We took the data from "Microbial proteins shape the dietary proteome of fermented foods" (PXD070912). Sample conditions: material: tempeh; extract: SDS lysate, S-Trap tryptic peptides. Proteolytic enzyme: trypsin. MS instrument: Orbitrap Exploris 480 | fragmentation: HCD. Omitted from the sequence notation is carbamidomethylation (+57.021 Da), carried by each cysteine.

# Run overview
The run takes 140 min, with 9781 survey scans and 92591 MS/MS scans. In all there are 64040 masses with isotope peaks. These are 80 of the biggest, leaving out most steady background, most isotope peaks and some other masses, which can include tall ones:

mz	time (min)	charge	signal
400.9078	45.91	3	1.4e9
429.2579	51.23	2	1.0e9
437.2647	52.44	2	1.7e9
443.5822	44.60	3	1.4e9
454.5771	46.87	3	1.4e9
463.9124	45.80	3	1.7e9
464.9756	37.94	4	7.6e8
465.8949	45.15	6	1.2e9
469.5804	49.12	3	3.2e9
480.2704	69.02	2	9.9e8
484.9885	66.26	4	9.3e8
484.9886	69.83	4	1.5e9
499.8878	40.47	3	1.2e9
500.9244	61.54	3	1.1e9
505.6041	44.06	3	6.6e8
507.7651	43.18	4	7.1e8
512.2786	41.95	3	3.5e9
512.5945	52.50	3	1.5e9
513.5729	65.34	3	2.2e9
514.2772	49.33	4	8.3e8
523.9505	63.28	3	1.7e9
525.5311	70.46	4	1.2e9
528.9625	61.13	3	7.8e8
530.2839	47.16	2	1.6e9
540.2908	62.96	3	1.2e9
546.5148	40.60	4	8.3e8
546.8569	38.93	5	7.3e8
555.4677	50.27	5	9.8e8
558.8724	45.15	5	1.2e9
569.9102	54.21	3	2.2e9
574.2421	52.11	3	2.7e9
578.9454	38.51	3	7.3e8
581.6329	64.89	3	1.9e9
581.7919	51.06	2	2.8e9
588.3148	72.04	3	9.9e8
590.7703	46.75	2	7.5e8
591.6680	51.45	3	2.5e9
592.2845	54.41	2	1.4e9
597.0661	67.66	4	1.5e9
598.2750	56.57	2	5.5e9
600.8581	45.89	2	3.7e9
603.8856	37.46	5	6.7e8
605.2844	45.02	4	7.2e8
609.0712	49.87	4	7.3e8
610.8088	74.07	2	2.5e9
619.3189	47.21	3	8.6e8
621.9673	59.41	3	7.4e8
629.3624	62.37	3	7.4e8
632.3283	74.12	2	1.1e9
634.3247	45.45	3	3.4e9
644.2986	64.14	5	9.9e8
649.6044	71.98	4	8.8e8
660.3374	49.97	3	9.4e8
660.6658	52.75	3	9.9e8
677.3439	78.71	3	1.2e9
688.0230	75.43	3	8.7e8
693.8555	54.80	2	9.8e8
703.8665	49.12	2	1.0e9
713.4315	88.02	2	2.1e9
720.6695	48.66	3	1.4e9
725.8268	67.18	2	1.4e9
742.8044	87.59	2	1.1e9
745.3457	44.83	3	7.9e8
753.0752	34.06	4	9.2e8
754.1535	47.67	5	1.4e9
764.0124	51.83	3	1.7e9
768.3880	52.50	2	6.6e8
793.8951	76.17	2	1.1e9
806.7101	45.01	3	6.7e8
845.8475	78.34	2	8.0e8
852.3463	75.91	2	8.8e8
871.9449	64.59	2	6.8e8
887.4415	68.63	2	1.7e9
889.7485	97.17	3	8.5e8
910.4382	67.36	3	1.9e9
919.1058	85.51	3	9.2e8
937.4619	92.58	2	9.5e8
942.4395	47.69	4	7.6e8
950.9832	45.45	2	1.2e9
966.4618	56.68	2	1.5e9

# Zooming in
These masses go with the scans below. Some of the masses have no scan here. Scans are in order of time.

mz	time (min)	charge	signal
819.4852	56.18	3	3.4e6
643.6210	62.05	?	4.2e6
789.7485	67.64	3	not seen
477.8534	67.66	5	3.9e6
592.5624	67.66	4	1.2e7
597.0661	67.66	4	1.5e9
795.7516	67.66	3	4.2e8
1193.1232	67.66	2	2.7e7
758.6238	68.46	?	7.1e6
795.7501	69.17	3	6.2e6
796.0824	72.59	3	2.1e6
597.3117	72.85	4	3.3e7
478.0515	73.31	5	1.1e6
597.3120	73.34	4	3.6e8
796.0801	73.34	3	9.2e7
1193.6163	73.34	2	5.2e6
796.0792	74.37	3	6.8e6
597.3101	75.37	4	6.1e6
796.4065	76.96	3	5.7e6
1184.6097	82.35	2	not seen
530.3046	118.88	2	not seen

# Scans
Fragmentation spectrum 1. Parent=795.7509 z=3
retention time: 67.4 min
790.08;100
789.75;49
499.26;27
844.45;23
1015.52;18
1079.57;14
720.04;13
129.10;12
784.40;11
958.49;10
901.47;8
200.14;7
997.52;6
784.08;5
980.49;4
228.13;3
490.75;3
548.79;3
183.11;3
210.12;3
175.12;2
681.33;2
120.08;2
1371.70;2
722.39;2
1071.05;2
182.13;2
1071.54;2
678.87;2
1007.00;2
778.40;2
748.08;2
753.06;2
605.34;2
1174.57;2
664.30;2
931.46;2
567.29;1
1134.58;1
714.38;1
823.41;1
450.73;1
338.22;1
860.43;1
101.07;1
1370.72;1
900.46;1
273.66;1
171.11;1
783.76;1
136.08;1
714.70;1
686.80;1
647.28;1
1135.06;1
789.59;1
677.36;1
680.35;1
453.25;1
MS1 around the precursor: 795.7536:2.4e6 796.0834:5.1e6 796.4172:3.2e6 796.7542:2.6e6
Top candidate: QVKNNNPFSFLVPPQESQRR
Chance of being right: 99%
Peak identities: a1 (101.07), imm(F) (120.08), y1 (175.12), a2 (200.14), b2-H2O (210.12), b2 (228.13), y4++ (273.66), b3-H2O (338.22), y7++ (450.73), b4-NH3 (453.25), y8-NH3++ (490.75), y8++ (499.26), y9++ (548.79), b5-NH3 (567.29), y10++ (605.34), y11++ (678.87), b6-H2O (680.35), b6-NH3 (681.33), y18+++ (720.04), y12++ (722.39), y19+++ (753.06), precursor-H2O+++ (789.75), precursor-NH3+++ (790.08), y14++ (844.45), y7 (900.46), y15++ (901.47), y16++ (958.49), y8-NH3 (980.49), y8 (997.52), y17-NH3++ (1007.00), y17++ (1015.52), y18-NH3++ (1071.05), y18++ (1079.57), b12-H2O (1370.72), b12-NH3 (1371.70)

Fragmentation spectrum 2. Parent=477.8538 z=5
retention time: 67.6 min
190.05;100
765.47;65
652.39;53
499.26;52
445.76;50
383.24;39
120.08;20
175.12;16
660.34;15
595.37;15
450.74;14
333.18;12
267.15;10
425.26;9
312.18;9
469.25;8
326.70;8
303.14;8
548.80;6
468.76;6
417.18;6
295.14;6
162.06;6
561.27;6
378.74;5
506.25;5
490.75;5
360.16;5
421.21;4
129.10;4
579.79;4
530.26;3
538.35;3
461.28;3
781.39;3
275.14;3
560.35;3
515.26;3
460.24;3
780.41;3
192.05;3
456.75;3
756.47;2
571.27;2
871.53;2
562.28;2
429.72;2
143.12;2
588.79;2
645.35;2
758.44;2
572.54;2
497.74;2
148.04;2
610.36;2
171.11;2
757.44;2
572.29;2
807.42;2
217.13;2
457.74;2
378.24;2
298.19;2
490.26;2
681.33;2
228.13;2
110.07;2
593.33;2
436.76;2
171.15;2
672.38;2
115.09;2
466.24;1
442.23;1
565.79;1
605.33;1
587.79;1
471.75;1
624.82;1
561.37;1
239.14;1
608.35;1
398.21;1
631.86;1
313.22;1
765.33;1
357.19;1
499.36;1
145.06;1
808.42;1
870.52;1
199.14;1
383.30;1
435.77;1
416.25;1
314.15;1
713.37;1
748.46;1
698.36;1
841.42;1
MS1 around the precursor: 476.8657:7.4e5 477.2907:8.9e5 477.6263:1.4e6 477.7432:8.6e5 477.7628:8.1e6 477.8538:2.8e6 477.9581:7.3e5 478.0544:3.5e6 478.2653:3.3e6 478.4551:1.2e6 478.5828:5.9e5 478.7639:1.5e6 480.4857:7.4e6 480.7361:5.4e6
Same neutral mass as scan 1, in a different charge state and at about the same time. Recurring here: scan 1's b2, y1, y7++, y8++, y9++ and y10++.
Top candidate: QVKNNNPFSFLVPPQESQRR
Chance of being right: 99%
Peak identities: imm(F) (120.08), y1 (175.12), b2 (228.13), y8+++ (333.18), int KNN (357.19), b7++ (398.21), y7-NH3++ (442.23), y7++ (450.74), b8++ (471.75), y8-H2O++ (490.26), y8-NH3++ (490.75), y8++ (499.26), b9-H2O++ (506.25), b9++ (515.26), y9++ (548.80), b10-H2O++ (579.79), b10++ (588.79), y10++ (605.33), b6-NH3 (681.33), b6 (698.36), y12-H2O++ (713.37)

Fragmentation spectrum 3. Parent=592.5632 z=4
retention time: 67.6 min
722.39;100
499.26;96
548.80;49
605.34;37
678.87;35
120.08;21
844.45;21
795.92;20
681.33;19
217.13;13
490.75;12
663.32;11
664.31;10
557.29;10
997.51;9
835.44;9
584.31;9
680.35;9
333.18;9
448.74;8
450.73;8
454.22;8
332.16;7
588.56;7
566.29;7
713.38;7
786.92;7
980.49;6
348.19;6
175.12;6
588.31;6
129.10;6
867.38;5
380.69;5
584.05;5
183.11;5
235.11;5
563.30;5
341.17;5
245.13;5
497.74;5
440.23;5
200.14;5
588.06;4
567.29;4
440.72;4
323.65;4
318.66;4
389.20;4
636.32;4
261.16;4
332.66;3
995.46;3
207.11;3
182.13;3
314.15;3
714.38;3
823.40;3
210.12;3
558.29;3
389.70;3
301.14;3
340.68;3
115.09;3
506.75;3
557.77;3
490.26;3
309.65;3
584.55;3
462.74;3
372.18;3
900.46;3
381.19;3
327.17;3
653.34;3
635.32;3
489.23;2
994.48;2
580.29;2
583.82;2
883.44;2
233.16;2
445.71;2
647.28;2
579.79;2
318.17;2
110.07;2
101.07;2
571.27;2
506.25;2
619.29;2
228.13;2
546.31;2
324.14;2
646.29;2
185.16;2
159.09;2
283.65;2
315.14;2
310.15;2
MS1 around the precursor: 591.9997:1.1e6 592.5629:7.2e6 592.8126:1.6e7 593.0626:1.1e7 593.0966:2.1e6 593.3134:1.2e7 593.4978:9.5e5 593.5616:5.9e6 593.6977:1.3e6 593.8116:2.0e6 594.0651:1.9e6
Top candidate: none found

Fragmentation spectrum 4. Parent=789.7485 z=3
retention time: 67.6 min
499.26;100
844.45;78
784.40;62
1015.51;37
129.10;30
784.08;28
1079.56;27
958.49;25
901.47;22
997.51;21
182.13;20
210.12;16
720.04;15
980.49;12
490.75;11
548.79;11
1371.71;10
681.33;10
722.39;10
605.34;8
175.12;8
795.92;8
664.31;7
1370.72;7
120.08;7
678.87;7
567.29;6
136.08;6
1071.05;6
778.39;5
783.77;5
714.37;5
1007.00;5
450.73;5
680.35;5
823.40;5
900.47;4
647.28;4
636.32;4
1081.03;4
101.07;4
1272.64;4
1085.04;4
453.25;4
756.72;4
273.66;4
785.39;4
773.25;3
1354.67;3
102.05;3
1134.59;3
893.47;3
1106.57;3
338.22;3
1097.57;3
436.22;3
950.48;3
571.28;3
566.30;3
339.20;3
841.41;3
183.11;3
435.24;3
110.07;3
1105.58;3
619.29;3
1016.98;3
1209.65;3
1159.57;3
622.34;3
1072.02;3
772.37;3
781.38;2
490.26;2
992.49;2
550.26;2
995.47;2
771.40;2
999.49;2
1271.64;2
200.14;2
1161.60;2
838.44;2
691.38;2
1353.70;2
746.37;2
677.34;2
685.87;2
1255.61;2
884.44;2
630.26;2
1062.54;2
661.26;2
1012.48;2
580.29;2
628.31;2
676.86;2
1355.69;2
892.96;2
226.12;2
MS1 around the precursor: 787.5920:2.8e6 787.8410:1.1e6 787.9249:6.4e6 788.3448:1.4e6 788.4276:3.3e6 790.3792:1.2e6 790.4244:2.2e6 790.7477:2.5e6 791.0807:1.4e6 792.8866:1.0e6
Top candidate: none found

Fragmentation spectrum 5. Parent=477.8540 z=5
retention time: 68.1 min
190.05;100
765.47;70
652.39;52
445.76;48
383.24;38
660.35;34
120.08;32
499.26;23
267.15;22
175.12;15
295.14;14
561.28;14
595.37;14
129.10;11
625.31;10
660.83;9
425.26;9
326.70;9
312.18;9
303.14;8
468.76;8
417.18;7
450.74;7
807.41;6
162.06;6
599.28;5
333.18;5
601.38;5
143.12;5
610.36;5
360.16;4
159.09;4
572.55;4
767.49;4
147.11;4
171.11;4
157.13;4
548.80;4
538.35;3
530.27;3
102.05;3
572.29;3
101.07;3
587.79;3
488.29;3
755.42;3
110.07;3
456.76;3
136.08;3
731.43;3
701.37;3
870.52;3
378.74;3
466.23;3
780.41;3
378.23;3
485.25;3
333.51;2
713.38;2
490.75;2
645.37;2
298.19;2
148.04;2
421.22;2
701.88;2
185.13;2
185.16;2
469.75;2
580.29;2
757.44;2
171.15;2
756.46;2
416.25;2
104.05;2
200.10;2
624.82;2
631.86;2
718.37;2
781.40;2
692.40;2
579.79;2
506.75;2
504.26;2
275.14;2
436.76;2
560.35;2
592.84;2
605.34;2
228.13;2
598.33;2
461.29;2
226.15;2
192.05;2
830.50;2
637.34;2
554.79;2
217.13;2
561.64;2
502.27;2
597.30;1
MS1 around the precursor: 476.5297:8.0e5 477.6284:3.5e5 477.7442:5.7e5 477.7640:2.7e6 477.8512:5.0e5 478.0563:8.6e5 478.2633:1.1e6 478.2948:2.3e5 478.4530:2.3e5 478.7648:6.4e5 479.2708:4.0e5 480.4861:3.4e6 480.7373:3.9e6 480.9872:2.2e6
Same precursor as scan 2 and at about the same time. The peaks in common include that scan's b2, y1, y7++, y8++, y8+++, y9++ and y10++.
Top candidate: QVKNNNPFSFLVPPQESQRR
Chance of being right: 90%
Peak identities: a1 (101.07), imm(E) (102.05), imm(F) (120.08), y1 (175.12), b2 (228.13), y8+++ (333.18), y7++ (450.74), y8-NH3++ (490.75), y8++ (499.26), b9-NH3++ (506.75), y9++ (548.80), b10-H2O++ (579.79), b10-H2O++ isotope (580.29), y10++ (605.34), y12-H2O++ (713.38)

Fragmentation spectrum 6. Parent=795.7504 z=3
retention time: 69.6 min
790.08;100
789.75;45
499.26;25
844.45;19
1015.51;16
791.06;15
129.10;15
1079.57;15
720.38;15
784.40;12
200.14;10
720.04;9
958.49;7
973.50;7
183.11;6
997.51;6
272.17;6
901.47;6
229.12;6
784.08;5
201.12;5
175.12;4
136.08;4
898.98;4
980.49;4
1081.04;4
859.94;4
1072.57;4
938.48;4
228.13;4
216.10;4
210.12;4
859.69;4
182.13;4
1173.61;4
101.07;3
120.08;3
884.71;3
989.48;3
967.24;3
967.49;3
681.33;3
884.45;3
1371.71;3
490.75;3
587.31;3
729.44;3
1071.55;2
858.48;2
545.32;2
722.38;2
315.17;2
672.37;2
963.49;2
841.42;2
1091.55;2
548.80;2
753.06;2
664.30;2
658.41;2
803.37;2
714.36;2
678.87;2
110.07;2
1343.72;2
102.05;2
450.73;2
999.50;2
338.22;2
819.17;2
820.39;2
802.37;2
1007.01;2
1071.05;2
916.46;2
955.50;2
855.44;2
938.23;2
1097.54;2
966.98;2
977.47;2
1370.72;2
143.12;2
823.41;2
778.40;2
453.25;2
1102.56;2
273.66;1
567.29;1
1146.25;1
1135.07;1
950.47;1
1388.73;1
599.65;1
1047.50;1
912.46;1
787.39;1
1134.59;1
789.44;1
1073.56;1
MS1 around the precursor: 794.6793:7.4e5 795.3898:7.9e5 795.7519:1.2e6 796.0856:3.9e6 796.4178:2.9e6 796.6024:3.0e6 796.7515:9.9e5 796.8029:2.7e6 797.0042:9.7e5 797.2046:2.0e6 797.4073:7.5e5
The same precursor as scan 1, but 2 min later. The peaks in common include that scan's y12++, y14++, y15++, y16++, y17++, y18++, y18+++ and y19+++.
Top candidate: QVKNNNPFSFLVPPQESQRR
Chance of being right: 99%
Peak identities: a1 (101.07), imm(E) (102.05), imm(F) (120.08), y1 (175.12), a2 (200.14), b2-H2O (210.12), int SQ (216.10), b2 (228.13), y4++ (273.66), b3-H2O (338.22), y7++ (450.73), b4-NH3 (453.25), y8-NH3++ (490.75), y8++ (499.26), y9++ (548.80), y11++ (678.87), b6-NH3 (681.33), y18+++ (720.04), y18+++ isotope (720.38), y12++ (722.38), y19+++ (753.06), precursor-NH3+++ (790.08), y14++ (844.45), y15++ (901.47), y16++ (958.49), y8-NH3 (980.49), y8 (997.51), y17++ (1015.51), y18-NH3++ (1071.05), y18-NH3++ isotope (1071.55), y18++ (1079.57), b12-H2O (1370.72), b12-NH3 (1371.71), b12 (1388.73)

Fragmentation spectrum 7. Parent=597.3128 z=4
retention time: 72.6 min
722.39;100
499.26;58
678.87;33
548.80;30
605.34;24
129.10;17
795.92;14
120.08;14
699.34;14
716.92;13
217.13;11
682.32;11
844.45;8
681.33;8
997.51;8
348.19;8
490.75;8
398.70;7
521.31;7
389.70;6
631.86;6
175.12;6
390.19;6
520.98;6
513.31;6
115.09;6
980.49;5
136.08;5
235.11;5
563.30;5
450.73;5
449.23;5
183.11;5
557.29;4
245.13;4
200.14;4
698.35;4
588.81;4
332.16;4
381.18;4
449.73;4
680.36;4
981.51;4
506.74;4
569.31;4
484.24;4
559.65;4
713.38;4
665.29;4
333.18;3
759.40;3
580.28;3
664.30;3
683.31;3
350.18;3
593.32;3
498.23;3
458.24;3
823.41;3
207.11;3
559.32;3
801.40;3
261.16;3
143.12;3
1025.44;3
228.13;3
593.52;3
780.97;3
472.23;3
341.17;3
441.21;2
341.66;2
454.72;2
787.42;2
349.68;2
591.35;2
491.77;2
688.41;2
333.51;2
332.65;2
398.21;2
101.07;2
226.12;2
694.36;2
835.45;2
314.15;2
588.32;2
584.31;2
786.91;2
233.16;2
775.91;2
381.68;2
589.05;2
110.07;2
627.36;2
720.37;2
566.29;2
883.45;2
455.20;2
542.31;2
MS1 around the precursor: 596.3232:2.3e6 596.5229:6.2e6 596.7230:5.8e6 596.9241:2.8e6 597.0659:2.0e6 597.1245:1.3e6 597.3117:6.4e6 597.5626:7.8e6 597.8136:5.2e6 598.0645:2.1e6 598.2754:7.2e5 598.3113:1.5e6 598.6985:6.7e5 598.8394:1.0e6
Relative to scan 5, this peptide measures about 0.99 Da heavier. Recurring here: scan 5's b2, y1, y7++, y8++, y8+++, y9++ and y10++.
Top candidate: QVKNNN[Deamidated]PFSFLVPPQESQRR
Chance of being right: 60%
Other contenders: QVKN[Deamidated]NNPFSFLVPPQESQRR [20%]; QVKNN[Deamidated]NPFSFLVPPQESQRR [10%]
The site of the modification is ambiguous.
Peak identities (first sequence): a1 (101.07), imm(F) (120.08), y1 (175.12), a2 (200.14), int FS-CO (207.11), int PF-CO (217.13), int PQ (226.12), b2 (228.13), int FL-CO (233.16), int FS (235.11), int PF (245.13), int FL (261.16), int PFS (332.16), y8+++ (333.18), b6-H2O++ (341.17), b6-NH3++ (341.66), int SFL (348.19), b6++ (350.18), b7-H2O++ (389.70), b7-NH3++ (390.19), b7++ (398.70), y7++ (450.73), y8-NH3++ (490.75), y8++ (499.26), b9-H2O++ (506.74), y9++ (548.80), y14+++ (563.30), b10-H2O++ (580.28), b5 (584.31), y10++ (605.34), y11++ (678.87), b6-H2O (681.33), b6-NH3 (682.32), b6 (699.34), y12-H2O++ (713.38), y18+++ (720.37), y12++ (722.39), y13-H2O++ (786.91), y13-NH3++ (787.42), y13++ (795.92), y14-H2O++ (835.45), y14++ (844.45), y8-NH3 (980.49), y8 (997.51)

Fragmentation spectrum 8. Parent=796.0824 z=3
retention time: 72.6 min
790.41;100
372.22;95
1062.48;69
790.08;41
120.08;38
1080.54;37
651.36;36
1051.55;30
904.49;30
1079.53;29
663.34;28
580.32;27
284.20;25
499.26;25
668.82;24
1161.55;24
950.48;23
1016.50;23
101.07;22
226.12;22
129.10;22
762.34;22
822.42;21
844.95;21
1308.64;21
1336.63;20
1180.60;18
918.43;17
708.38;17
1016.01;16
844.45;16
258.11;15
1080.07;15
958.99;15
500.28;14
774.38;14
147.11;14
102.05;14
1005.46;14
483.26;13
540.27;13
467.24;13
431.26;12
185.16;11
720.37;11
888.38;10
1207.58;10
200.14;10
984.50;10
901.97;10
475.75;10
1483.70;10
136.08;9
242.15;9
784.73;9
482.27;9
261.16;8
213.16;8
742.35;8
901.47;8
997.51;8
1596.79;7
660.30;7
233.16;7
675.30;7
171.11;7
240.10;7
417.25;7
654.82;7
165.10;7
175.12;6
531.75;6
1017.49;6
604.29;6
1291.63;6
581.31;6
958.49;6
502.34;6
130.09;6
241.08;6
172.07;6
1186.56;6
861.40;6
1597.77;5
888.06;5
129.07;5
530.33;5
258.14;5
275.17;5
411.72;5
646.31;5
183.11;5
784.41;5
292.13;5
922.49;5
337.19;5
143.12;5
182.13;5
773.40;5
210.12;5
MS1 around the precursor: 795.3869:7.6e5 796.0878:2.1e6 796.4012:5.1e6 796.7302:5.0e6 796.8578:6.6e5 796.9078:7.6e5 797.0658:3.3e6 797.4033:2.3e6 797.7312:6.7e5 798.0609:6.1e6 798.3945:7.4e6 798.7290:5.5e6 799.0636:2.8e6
Top candidate: QVKNN[Deamidated]NPFSFLVPPQESQRR
Chance of being right: 35%
Other contenders: QVKNNN[Deamidated]PFSFLVPPQESQRR [25%]; QVKN[Deamidated]NNPFSFLVPPQESQRR [20%]
The site of the modification is ambiguous.
Peak identities (first sequence): a1 (101.07), imm(E) (102.05), imm(F) (120.08), y1 (175.12), a2 (200.14), b2-H2O (210.12), y8++ (499.26), y18+++ (720.37), precursor-H2O+++ (790.08), precursor-NH3+++ (790.41), y14++ (844.45), y14++ isotope (844.95), y15++ (901.47), y16-NH3++ (950.48), y16++ (958.99), y8 (997.51), y17++ (1016.01), y17++ isotope (1016.50), y18++ (1080.07)

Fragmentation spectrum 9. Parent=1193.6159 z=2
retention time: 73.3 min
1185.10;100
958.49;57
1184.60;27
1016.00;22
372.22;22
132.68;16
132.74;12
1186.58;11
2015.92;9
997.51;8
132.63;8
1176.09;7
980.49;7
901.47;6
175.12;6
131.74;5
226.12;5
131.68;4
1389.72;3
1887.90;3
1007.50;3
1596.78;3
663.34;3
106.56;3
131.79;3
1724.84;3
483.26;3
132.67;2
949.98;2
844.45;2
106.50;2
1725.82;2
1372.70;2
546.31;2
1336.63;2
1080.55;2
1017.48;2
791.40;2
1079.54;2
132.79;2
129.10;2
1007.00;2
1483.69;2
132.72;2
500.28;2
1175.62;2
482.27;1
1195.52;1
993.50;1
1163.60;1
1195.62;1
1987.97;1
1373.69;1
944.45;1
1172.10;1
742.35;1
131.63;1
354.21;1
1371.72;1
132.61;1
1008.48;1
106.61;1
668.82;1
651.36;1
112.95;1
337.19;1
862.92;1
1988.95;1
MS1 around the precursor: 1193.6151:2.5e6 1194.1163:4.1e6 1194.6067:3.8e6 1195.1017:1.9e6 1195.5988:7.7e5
Compared with scan 1, the neutral mass is about 0.99 Da heavier. Shared peaks include scan 1's y1, y8, y14++, y15++ and y16++. Shifted by that mass, divided by the ion's charge: that scan's y17++ to 1016.00.
Top candidate: QVKN[Deamidated]NNPFSFLVPPQESQRR
Chance of being right: 90%
Peak identities: y1 (175.12), int PQ (226.12), y4 (546.31), y14++ (844.45), y15++ (901.47), y16-NH3++ (949.98), y16++ (958.49), y8-NH3 (980.49), y8 (997.51), y17-H2O++ (1007.00), y17-NH3++ (1007.50), y17++ (1016.00), precursor-H2O++ (1184.60), precursor-NH3++ (1185.10), b12 (1389.72)

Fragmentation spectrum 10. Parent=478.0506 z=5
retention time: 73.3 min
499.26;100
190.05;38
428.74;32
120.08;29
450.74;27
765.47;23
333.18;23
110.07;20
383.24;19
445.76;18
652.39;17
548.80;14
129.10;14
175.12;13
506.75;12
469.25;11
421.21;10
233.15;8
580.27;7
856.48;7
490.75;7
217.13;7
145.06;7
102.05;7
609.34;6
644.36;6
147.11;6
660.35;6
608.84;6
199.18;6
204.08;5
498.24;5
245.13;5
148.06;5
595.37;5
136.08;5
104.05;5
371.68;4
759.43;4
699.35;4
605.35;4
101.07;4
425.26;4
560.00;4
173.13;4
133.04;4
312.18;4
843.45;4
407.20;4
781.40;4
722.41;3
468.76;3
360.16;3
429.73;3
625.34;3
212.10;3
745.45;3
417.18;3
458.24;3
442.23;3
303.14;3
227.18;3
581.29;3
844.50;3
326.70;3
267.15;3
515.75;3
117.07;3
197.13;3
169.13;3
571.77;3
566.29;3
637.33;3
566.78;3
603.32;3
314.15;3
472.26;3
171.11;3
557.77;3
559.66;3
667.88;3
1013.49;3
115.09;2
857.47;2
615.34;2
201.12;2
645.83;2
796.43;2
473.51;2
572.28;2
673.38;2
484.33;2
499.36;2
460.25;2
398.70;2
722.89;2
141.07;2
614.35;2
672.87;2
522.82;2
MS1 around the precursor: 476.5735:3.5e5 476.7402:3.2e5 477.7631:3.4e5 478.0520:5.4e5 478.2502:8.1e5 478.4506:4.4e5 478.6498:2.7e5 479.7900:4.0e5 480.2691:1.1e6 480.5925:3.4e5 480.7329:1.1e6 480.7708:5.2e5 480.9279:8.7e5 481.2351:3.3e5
Top candidate: QVKN[Deamidated]NNPFSFLVPPQESQRR
Chance of being right: 20%
Other contenders: QVKNN[Deamidated]NPFSFLVPPQESQRR [20%]; Q[Deamidated]VKNNNPFSFLVPPQESQRR [20%]; QVKNNN[Deamidated]PFSFLVPPQESQRR [20%]
The site of the modification is ambiguous.
Peak identities (first sequence): a1 (101.07), imm(E) (102.05), imm(F) (120.08), y1 (175.12), y8+++ (333.18), b7++ (398.70), y7-NH3++ (442.23), y7++ (450.74), y8-NH3++ (490.75), y8++ (499.26), b9-H2O++ (506.75), b9++ (515.75), y9++ (548.80), b11++ (645.83)

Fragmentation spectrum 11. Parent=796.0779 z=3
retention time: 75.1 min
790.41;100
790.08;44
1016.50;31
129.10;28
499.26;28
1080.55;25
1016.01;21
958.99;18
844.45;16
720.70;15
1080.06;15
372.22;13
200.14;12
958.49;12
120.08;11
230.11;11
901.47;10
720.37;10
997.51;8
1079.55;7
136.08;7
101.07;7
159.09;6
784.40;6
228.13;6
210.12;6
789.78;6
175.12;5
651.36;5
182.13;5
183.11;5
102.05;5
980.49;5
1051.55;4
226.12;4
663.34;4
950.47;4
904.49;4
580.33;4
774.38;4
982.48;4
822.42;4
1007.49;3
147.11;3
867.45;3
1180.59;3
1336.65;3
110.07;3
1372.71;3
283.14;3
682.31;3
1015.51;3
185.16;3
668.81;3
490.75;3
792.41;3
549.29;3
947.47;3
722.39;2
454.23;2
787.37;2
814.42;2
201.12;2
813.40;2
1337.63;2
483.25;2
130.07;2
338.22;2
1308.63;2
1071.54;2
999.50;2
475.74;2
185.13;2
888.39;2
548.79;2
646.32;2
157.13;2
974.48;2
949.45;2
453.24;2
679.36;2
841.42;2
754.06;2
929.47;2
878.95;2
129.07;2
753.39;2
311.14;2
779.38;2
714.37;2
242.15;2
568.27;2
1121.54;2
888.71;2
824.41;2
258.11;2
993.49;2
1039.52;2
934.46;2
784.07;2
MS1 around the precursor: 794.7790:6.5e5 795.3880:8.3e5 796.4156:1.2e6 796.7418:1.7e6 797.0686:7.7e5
Same neutral mass as scan 9, in a different charge state, but 2 min later. Recurring here: scan 9's y1, y8, y14++, y15++, y16++ and y17++.
Top candidate: QVKN[Deamidated]NNPFSFLVPPQESQRR
Chance of being right: 95%
Peak identities: a1 (101.07), imm(E) (102.05), imm(F) (120.08), y1 (175.12), a2 (200.14), b2-H2O (210.12), int PQ (226.12), b2 (228.13), int QE-CO (230.11), int QE (258.11), b3-H2O (338.22), b4-H2O (453.24), b4-NH3 (454.23), y8-NH3++ (490.75), y8++ (499.26), y9++ (548.79), y9++ isotope (549.29), b5-NH3 (568.27), b6-NH3 (682.31), y18+++ (720.37), y18+++ isotope (720.70), y12++ (722.39), y19+++ (753.39), precursor-H2O+++ (790.08), precursor-NH3+++ (790.41), b14++ (792.41), y14++ (844.45), y15++ (901.47), y16++ (958.49), y16++ isotope (958.99), y8-NH3 (980.49), y8 (997.51), y17-NH3++ (1007.49), y17++ (1016.01), y17++ isotope (1016.50), y18-NH3++ (1071.54), y9-NH3 (1079.55), y18++ (1080.06)

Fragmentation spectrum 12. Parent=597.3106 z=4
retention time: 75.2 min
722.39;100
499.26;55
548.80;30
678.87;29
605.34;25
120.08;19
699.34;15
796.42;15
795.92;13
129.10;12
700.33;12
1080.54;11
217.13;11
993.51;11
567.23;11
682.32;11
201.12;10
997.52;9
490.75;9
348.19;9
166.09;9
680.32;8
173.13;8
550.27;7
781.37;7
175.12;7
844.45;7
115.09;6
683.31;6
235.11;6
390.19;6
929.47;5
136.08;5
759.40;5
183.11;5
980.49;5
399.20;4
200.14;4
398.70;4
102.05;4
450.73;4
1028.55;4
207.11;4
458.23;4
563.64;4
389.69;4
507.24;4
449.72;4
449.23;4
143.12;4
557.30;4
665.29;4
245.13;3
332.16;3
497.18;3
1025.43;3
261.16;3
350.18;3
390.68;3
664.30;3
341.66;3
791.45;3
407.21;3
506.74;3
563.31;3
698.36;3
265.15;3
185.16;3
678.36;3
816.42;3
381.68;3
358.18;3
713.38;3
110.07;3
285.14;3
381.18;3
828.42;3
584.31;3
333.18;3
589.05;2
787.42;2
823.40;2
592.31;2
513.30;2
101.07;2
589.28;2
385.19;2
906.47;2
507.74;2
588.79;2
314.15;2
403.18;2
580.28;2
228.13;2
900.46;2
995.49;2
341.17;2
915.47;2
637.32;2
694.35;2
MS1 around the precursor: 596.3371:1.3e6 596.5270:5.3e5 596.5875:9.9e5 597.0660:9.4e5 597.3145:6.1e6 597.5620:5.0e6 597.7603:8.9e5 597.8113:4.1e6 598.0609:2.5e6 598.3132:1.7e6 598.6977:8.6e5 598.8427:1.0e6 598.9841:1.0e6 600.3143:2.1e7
Top candidate: QVKNNN[Deamidated]PFSFLVPPQESQRR
Chance of being right: 45%
Other contenders: QVKN[Deamidated]NNPFSFLVPPQESQRR [35%]; QVKNN[Deamidated]NPFSFLVPPQESQRR [15%]
The site of the modification is ambiguous.
Peak identities (first sequence): a1 (101.07), imm(E) (102.05), imm(F) (120.08), y1 (175.12), a2 (200.14), int FS-CO (207.11), int PF-CO (217.13), b2 (228.13), int FS (235.11), int PF (245.13), int FL (261.16), int PFS-H2O (314.15), int PFS (332.16), b6-H2O++ (341.17), b6-NH3++ (341.66), int SFL (348.19), b6++ (350.18), b7-H2O++ (389.69), b7-NH3++ (390.19), b7++ (398.70), y7++ (450.73), y8-NH3++ (490.75), y8++ (499.26), b9-H2O++ (506.74), b9-NH3++ (507.24), y9++ (548.80), y14+++ (563.31), y14+++ isotope (563.64), b10-H2O++ (580.28), int PFSFL (592.31), y10++ (605.34), y11++ (678.87), b6-NH3 (682.32), b6 (699.34), y12-H2O++ (713.38), y12++ (722.39), y13++ (795.92), y13++ isotope (796.42), y14++ (844.45), y7 (900.46), y8-NH3 (980.49), y8 (997.52)

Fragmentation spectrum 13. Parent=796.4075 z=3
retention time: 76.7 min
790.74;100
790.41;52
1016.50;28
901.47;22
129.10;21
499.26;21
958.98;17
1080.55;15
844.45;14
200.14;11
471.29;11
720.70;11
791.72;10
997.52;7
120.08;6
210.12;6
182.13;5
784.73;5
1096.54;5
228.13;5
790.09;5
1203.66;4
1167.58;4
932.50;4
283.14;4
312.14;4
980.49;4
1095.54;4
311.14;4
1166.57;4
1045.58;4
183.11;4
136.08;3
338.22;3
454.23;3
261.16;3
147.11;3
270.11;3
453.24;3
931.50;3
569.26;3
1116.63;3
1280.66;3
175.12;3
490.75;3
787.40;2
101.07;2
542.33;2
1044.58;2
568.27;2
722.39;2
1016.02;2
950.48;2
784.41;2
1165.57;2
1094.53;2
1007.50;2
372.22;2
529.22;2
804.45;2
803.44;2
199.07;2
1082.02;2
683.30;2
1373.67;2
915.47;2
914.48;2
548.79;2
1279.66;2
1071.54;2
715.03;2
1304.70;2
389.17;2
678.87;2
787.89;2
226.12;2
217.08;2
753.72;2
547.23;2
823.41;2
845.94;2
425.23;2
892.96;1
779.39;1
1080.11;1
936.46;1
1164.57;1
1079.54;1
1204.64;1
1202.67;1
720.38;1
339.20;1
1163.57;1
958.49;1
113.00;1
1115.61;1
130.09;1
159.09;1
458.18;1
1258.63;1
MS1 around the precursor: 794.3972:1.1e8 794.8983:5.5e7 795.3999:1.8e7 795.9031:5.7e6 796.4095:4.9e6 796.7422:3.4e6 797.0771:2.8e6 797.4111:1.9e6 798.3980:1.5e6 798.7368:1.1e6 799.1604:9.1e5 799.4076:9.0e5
Relative to scan 9, this peptide measures about 0.98 Da heavier. Recurring here: that scan's y1, y8, y14++ and y15++. Moved by the same mass, divided by the ion's charge: that scan's y16++ to 958.98, y17++ to 1016.50.
Top candidate: QVKN[Deamidated]N[Deamidated]NPFSFLVPPQESQRR
Chance of being right: 99%
Peak identities: a1 (101.07), imm(F) (120.08), y1 (175.12), int ES-H2O (199.07), a2 (200.14), b2-H2O (210.12), int ES (217.08), int PQ (226.12), b2 (228.13), b3-H2O (338.22), b3-NH3 (339.20), b4-H2O (453.24), b4-NH3 (454.23), y8-NH3++ (490.75), y8++ (499.26), y9++ (548.79), b5-H2O (568.27), b5-NH3 (569.26), y11++ (678.87), b6-NH3 (683.30), y18+++ (720.70), y12++ (722.39), y13-NH3++ (787.40), precursor-H2O+++ (790.41), precursor-NH3+++ (790.74), y14++ (844.45), y15-NH3++ (892.96), y15++ (901.47), y16-NH3++ (950.48), y16++ (958.98), y8-NH3 (980.49), y8 (997.52), y17-H2O++ (1007.50), y17++ (1016.50), y18-H2O++ (1071.54), y18++ (1080.55), b12-NH3 (1373.67)

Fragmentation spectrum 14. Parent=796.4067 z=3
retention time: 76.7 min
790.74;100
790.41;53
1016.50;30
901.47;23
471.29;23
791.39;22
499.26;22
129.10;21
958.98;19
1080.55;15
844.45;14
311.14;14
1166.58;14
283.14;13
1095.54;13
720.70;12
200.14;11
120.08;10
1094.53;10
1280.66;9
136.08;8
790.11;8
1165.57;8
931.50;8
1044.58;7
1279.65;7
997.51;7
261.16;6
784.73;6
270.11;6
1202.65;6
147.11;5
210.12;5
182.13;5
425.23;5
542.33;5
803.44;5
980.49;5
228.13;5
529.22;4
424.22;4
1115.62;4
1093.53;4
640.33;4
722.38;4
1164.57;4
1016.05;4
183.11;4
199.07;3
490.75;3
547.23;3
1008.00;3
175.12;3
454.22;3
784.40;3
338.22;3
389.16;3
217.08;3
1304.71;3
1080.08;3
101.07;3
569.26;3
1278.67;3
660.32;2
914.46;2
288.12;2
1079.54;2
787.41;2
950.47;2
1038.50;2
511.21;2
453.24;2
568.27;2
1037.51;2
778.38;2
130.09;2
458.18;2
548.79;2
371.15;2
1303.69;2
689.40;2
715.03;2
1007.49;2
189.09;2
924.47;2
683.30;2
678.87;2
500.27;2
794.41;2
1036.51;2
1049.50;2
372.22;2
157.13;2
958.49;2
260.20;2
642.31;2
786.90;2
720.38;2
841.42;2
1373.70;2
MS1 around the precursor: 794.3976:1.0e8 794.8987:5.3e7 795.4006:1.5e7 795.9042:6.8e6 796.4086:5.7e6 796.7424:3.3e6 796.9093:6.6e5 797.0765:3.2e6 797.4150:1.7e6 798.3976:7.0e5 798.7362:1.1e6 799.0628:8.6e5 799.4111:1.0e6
The same precursor as scan 13 and at about the same time. Shared peaks include scan 13's y11++, y12++, y14++, y15++, y16++, y17++, y18++ and y18+++.
Top candidate: QVKN[Deamidated]N[Deamidated]NPFSFLVPPQESQRR
Chance of being right: 98%
Peak identities: a1 (101.07), imm(F) (120.08), y1 (175.12), int ES-CO (189.09), int ES-H2O (199.07), a2 (200.14), b2-H2O (210.12), int ES (217.08), b2 (228.13), b3-H2O (338.22), b4-NH3 (454.22), y8-NH3++ (490.75), y8++ (499.26), y9++ (548.79), b5-H2O (568.27), b5-NH3 (569.26), y11++ (678.87), b6-NH3 (683.30), y18+++ (720.70), y12++ (722.38), y13-NH3++ (787.41), precursor-H2O+++ (790.41), precursor-NH3+++ (790.74), y14++ (844.45), y15++ (901.47), y16-NH3++ (950.47), y16++ (958.98), y8-NH3 (980.49), y8 (997.51), y17-H2O++ (1007.49), y17++ (1016.50), y18++ (1080.55)

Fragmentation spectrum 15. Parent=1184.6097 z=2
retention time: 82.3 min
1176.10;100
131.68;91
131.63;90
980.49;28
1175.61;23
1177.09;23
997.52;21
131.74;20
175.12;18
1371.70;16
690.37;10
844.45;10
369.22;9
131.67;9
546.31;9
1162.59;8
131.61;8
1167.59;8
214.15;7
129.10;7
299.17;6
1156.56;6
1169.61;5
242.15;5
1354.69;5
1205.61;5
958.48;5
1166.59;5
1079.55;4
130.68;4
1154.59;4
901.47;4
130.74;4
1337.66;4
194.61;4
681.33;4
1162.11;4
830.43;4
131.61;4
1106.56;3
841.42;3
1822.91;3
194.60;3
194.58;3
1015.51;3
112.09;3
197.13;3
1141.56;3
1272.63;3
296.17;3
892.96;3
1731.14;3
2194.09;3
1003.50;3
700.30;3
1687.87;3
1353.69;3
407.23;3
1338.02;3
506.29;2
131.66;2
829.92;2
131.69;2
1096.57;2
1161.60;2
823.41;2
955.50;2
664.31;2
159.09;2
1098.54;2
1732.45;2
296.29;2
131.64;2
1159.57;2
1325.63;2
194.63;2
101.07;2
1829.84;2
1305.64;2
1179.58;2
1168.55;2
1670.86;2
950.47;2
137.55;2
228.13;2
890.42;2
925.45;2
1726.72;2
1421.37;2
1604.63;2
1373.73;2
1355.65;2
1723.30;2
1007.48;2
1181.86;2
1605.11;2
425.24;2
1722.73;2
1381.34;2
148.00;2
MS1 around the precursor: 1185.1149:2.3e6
Relative to scan 6, the neutral mass is about 17.02 Da lighter. The peaks in common include that scan's y1, y8, y14++, y15++, y16++, y17++ and y18++. Shifted by that mass: that scan's b12 to 1371.70.
Top candidate: [Gln->pyro-Glu]-QVKNNNPFSFLVPPQESQRR
Chance of being right: 99%
Peak identities: imm(Q) (101.07), imm(R-NH3) (112.09), y1 (175.12), y4 (546.31), b6-NH3 (664.31), b6 (681.33), y14++ (844.45), y15-NH3++ (892.96), y15++ (901.47), b8 (925.45), y16++ (958.48), y8-NH3 (980.49), y8 (997.52), y17++ (1015.51), y18++ (1079.55), y9 (1096.57), precursor-H2O++ (1175.61), precursor-NH3++ (1176.10), b11 (1272.63), b12-H2O (1353.69), b12-NH3 (1354.69), b12 (1371.70), y14-NH3 (1670.86), y14 (1687.87), b16 (1822.91), b19 (2194.09)

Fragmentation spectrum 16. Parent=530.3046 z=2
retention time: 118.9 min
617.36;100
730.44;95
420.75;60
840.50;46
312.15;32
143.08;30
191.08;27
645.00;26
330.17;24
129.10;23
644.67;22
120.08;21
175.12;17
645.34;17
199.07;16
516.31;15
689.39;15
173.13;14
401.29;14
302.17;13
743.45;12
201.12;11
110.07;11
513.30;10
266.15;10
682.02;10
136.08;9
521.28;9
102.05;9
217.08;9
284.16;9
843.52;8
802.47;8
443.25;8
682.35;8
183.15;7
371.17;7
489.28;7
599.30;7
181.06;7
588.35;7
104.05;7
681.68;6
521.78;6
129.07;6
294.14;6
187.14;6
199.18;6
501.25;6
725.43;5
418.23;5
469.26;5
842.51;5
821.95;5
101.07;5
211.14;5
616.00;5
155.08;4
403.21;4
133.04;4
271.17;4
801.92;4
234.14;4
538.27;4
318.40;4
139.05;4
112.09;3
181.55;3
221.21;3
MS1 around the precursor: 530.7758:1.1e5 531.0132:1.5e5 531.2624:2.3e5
Top candidate: [Acetyl]-SSLITDLLR
Chance of being right: 95%
Peak identities: a1 (102.05), imm(R-NH3) (112.09), y1 (175.12), b2-H2O (199.07), b2 (217.08), y2-NH3 (271.17), a3 (302.17), b3-H2O (312.15), b3 (330.17), y3 (401.29), b4 (443.25), y4 (516.31), y5 (617.36), y6 (730.44)

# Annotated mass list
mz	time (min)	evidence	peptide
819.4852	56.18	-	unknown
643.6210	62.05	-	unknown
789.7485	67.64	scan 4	unknown
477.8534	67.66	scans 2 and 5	QVKNNNPFSFLVPPQESQRR
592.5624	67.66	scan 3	unknown
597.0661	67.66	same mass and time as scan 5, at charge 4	QVKNNNPFSFLVPPQESQRR
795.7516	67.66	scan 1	QVKNNNPFSFLVPPQESQRR
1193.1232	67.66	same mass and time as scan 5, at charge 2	QVKNNNPFSFLVPPQESQRR
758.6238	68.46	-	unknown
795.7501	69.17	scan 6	QVKNNNPFSFLVPPQESQRR
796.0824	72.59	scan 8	QVKNN[Deamidated]NPFSFLVPPQESQRR (only a guess)
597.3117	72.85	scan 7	QVKNNN[Deamidated]PFSFLVPPQESQRR (site uncertain)
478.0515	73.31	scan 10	QVKN[Deamidated]NNPFSFLVPPQESQRR (only a guess)
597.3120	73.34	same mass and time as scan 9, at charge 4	QVKN[Deamidated]NNPFSFLVPPQESQRR
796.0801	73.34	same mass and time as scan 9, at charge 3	QVKN[Deamidated]NNPFSFLVPPQESQRR
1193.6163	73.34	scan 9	QVKN[Deamidated]NNPFSFLVPPQESQRR
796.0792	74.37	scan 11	QVKN[Deamidated]NNPFSFLVPPQESQRR
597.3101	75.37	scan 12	QVKNNN[Deamidated]PFSFLVPPQESQRR (site uncertain)
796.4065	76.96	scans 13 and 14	QVKN[Deamidated]N[Deamidated]NPFSFLVPPQESQRR
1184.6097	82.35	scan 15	[Gln->pyro-Glu]-QVKNNNPFSFLVPPQESQRR
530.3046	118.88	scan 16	[Acetyl]-SSLITDLLR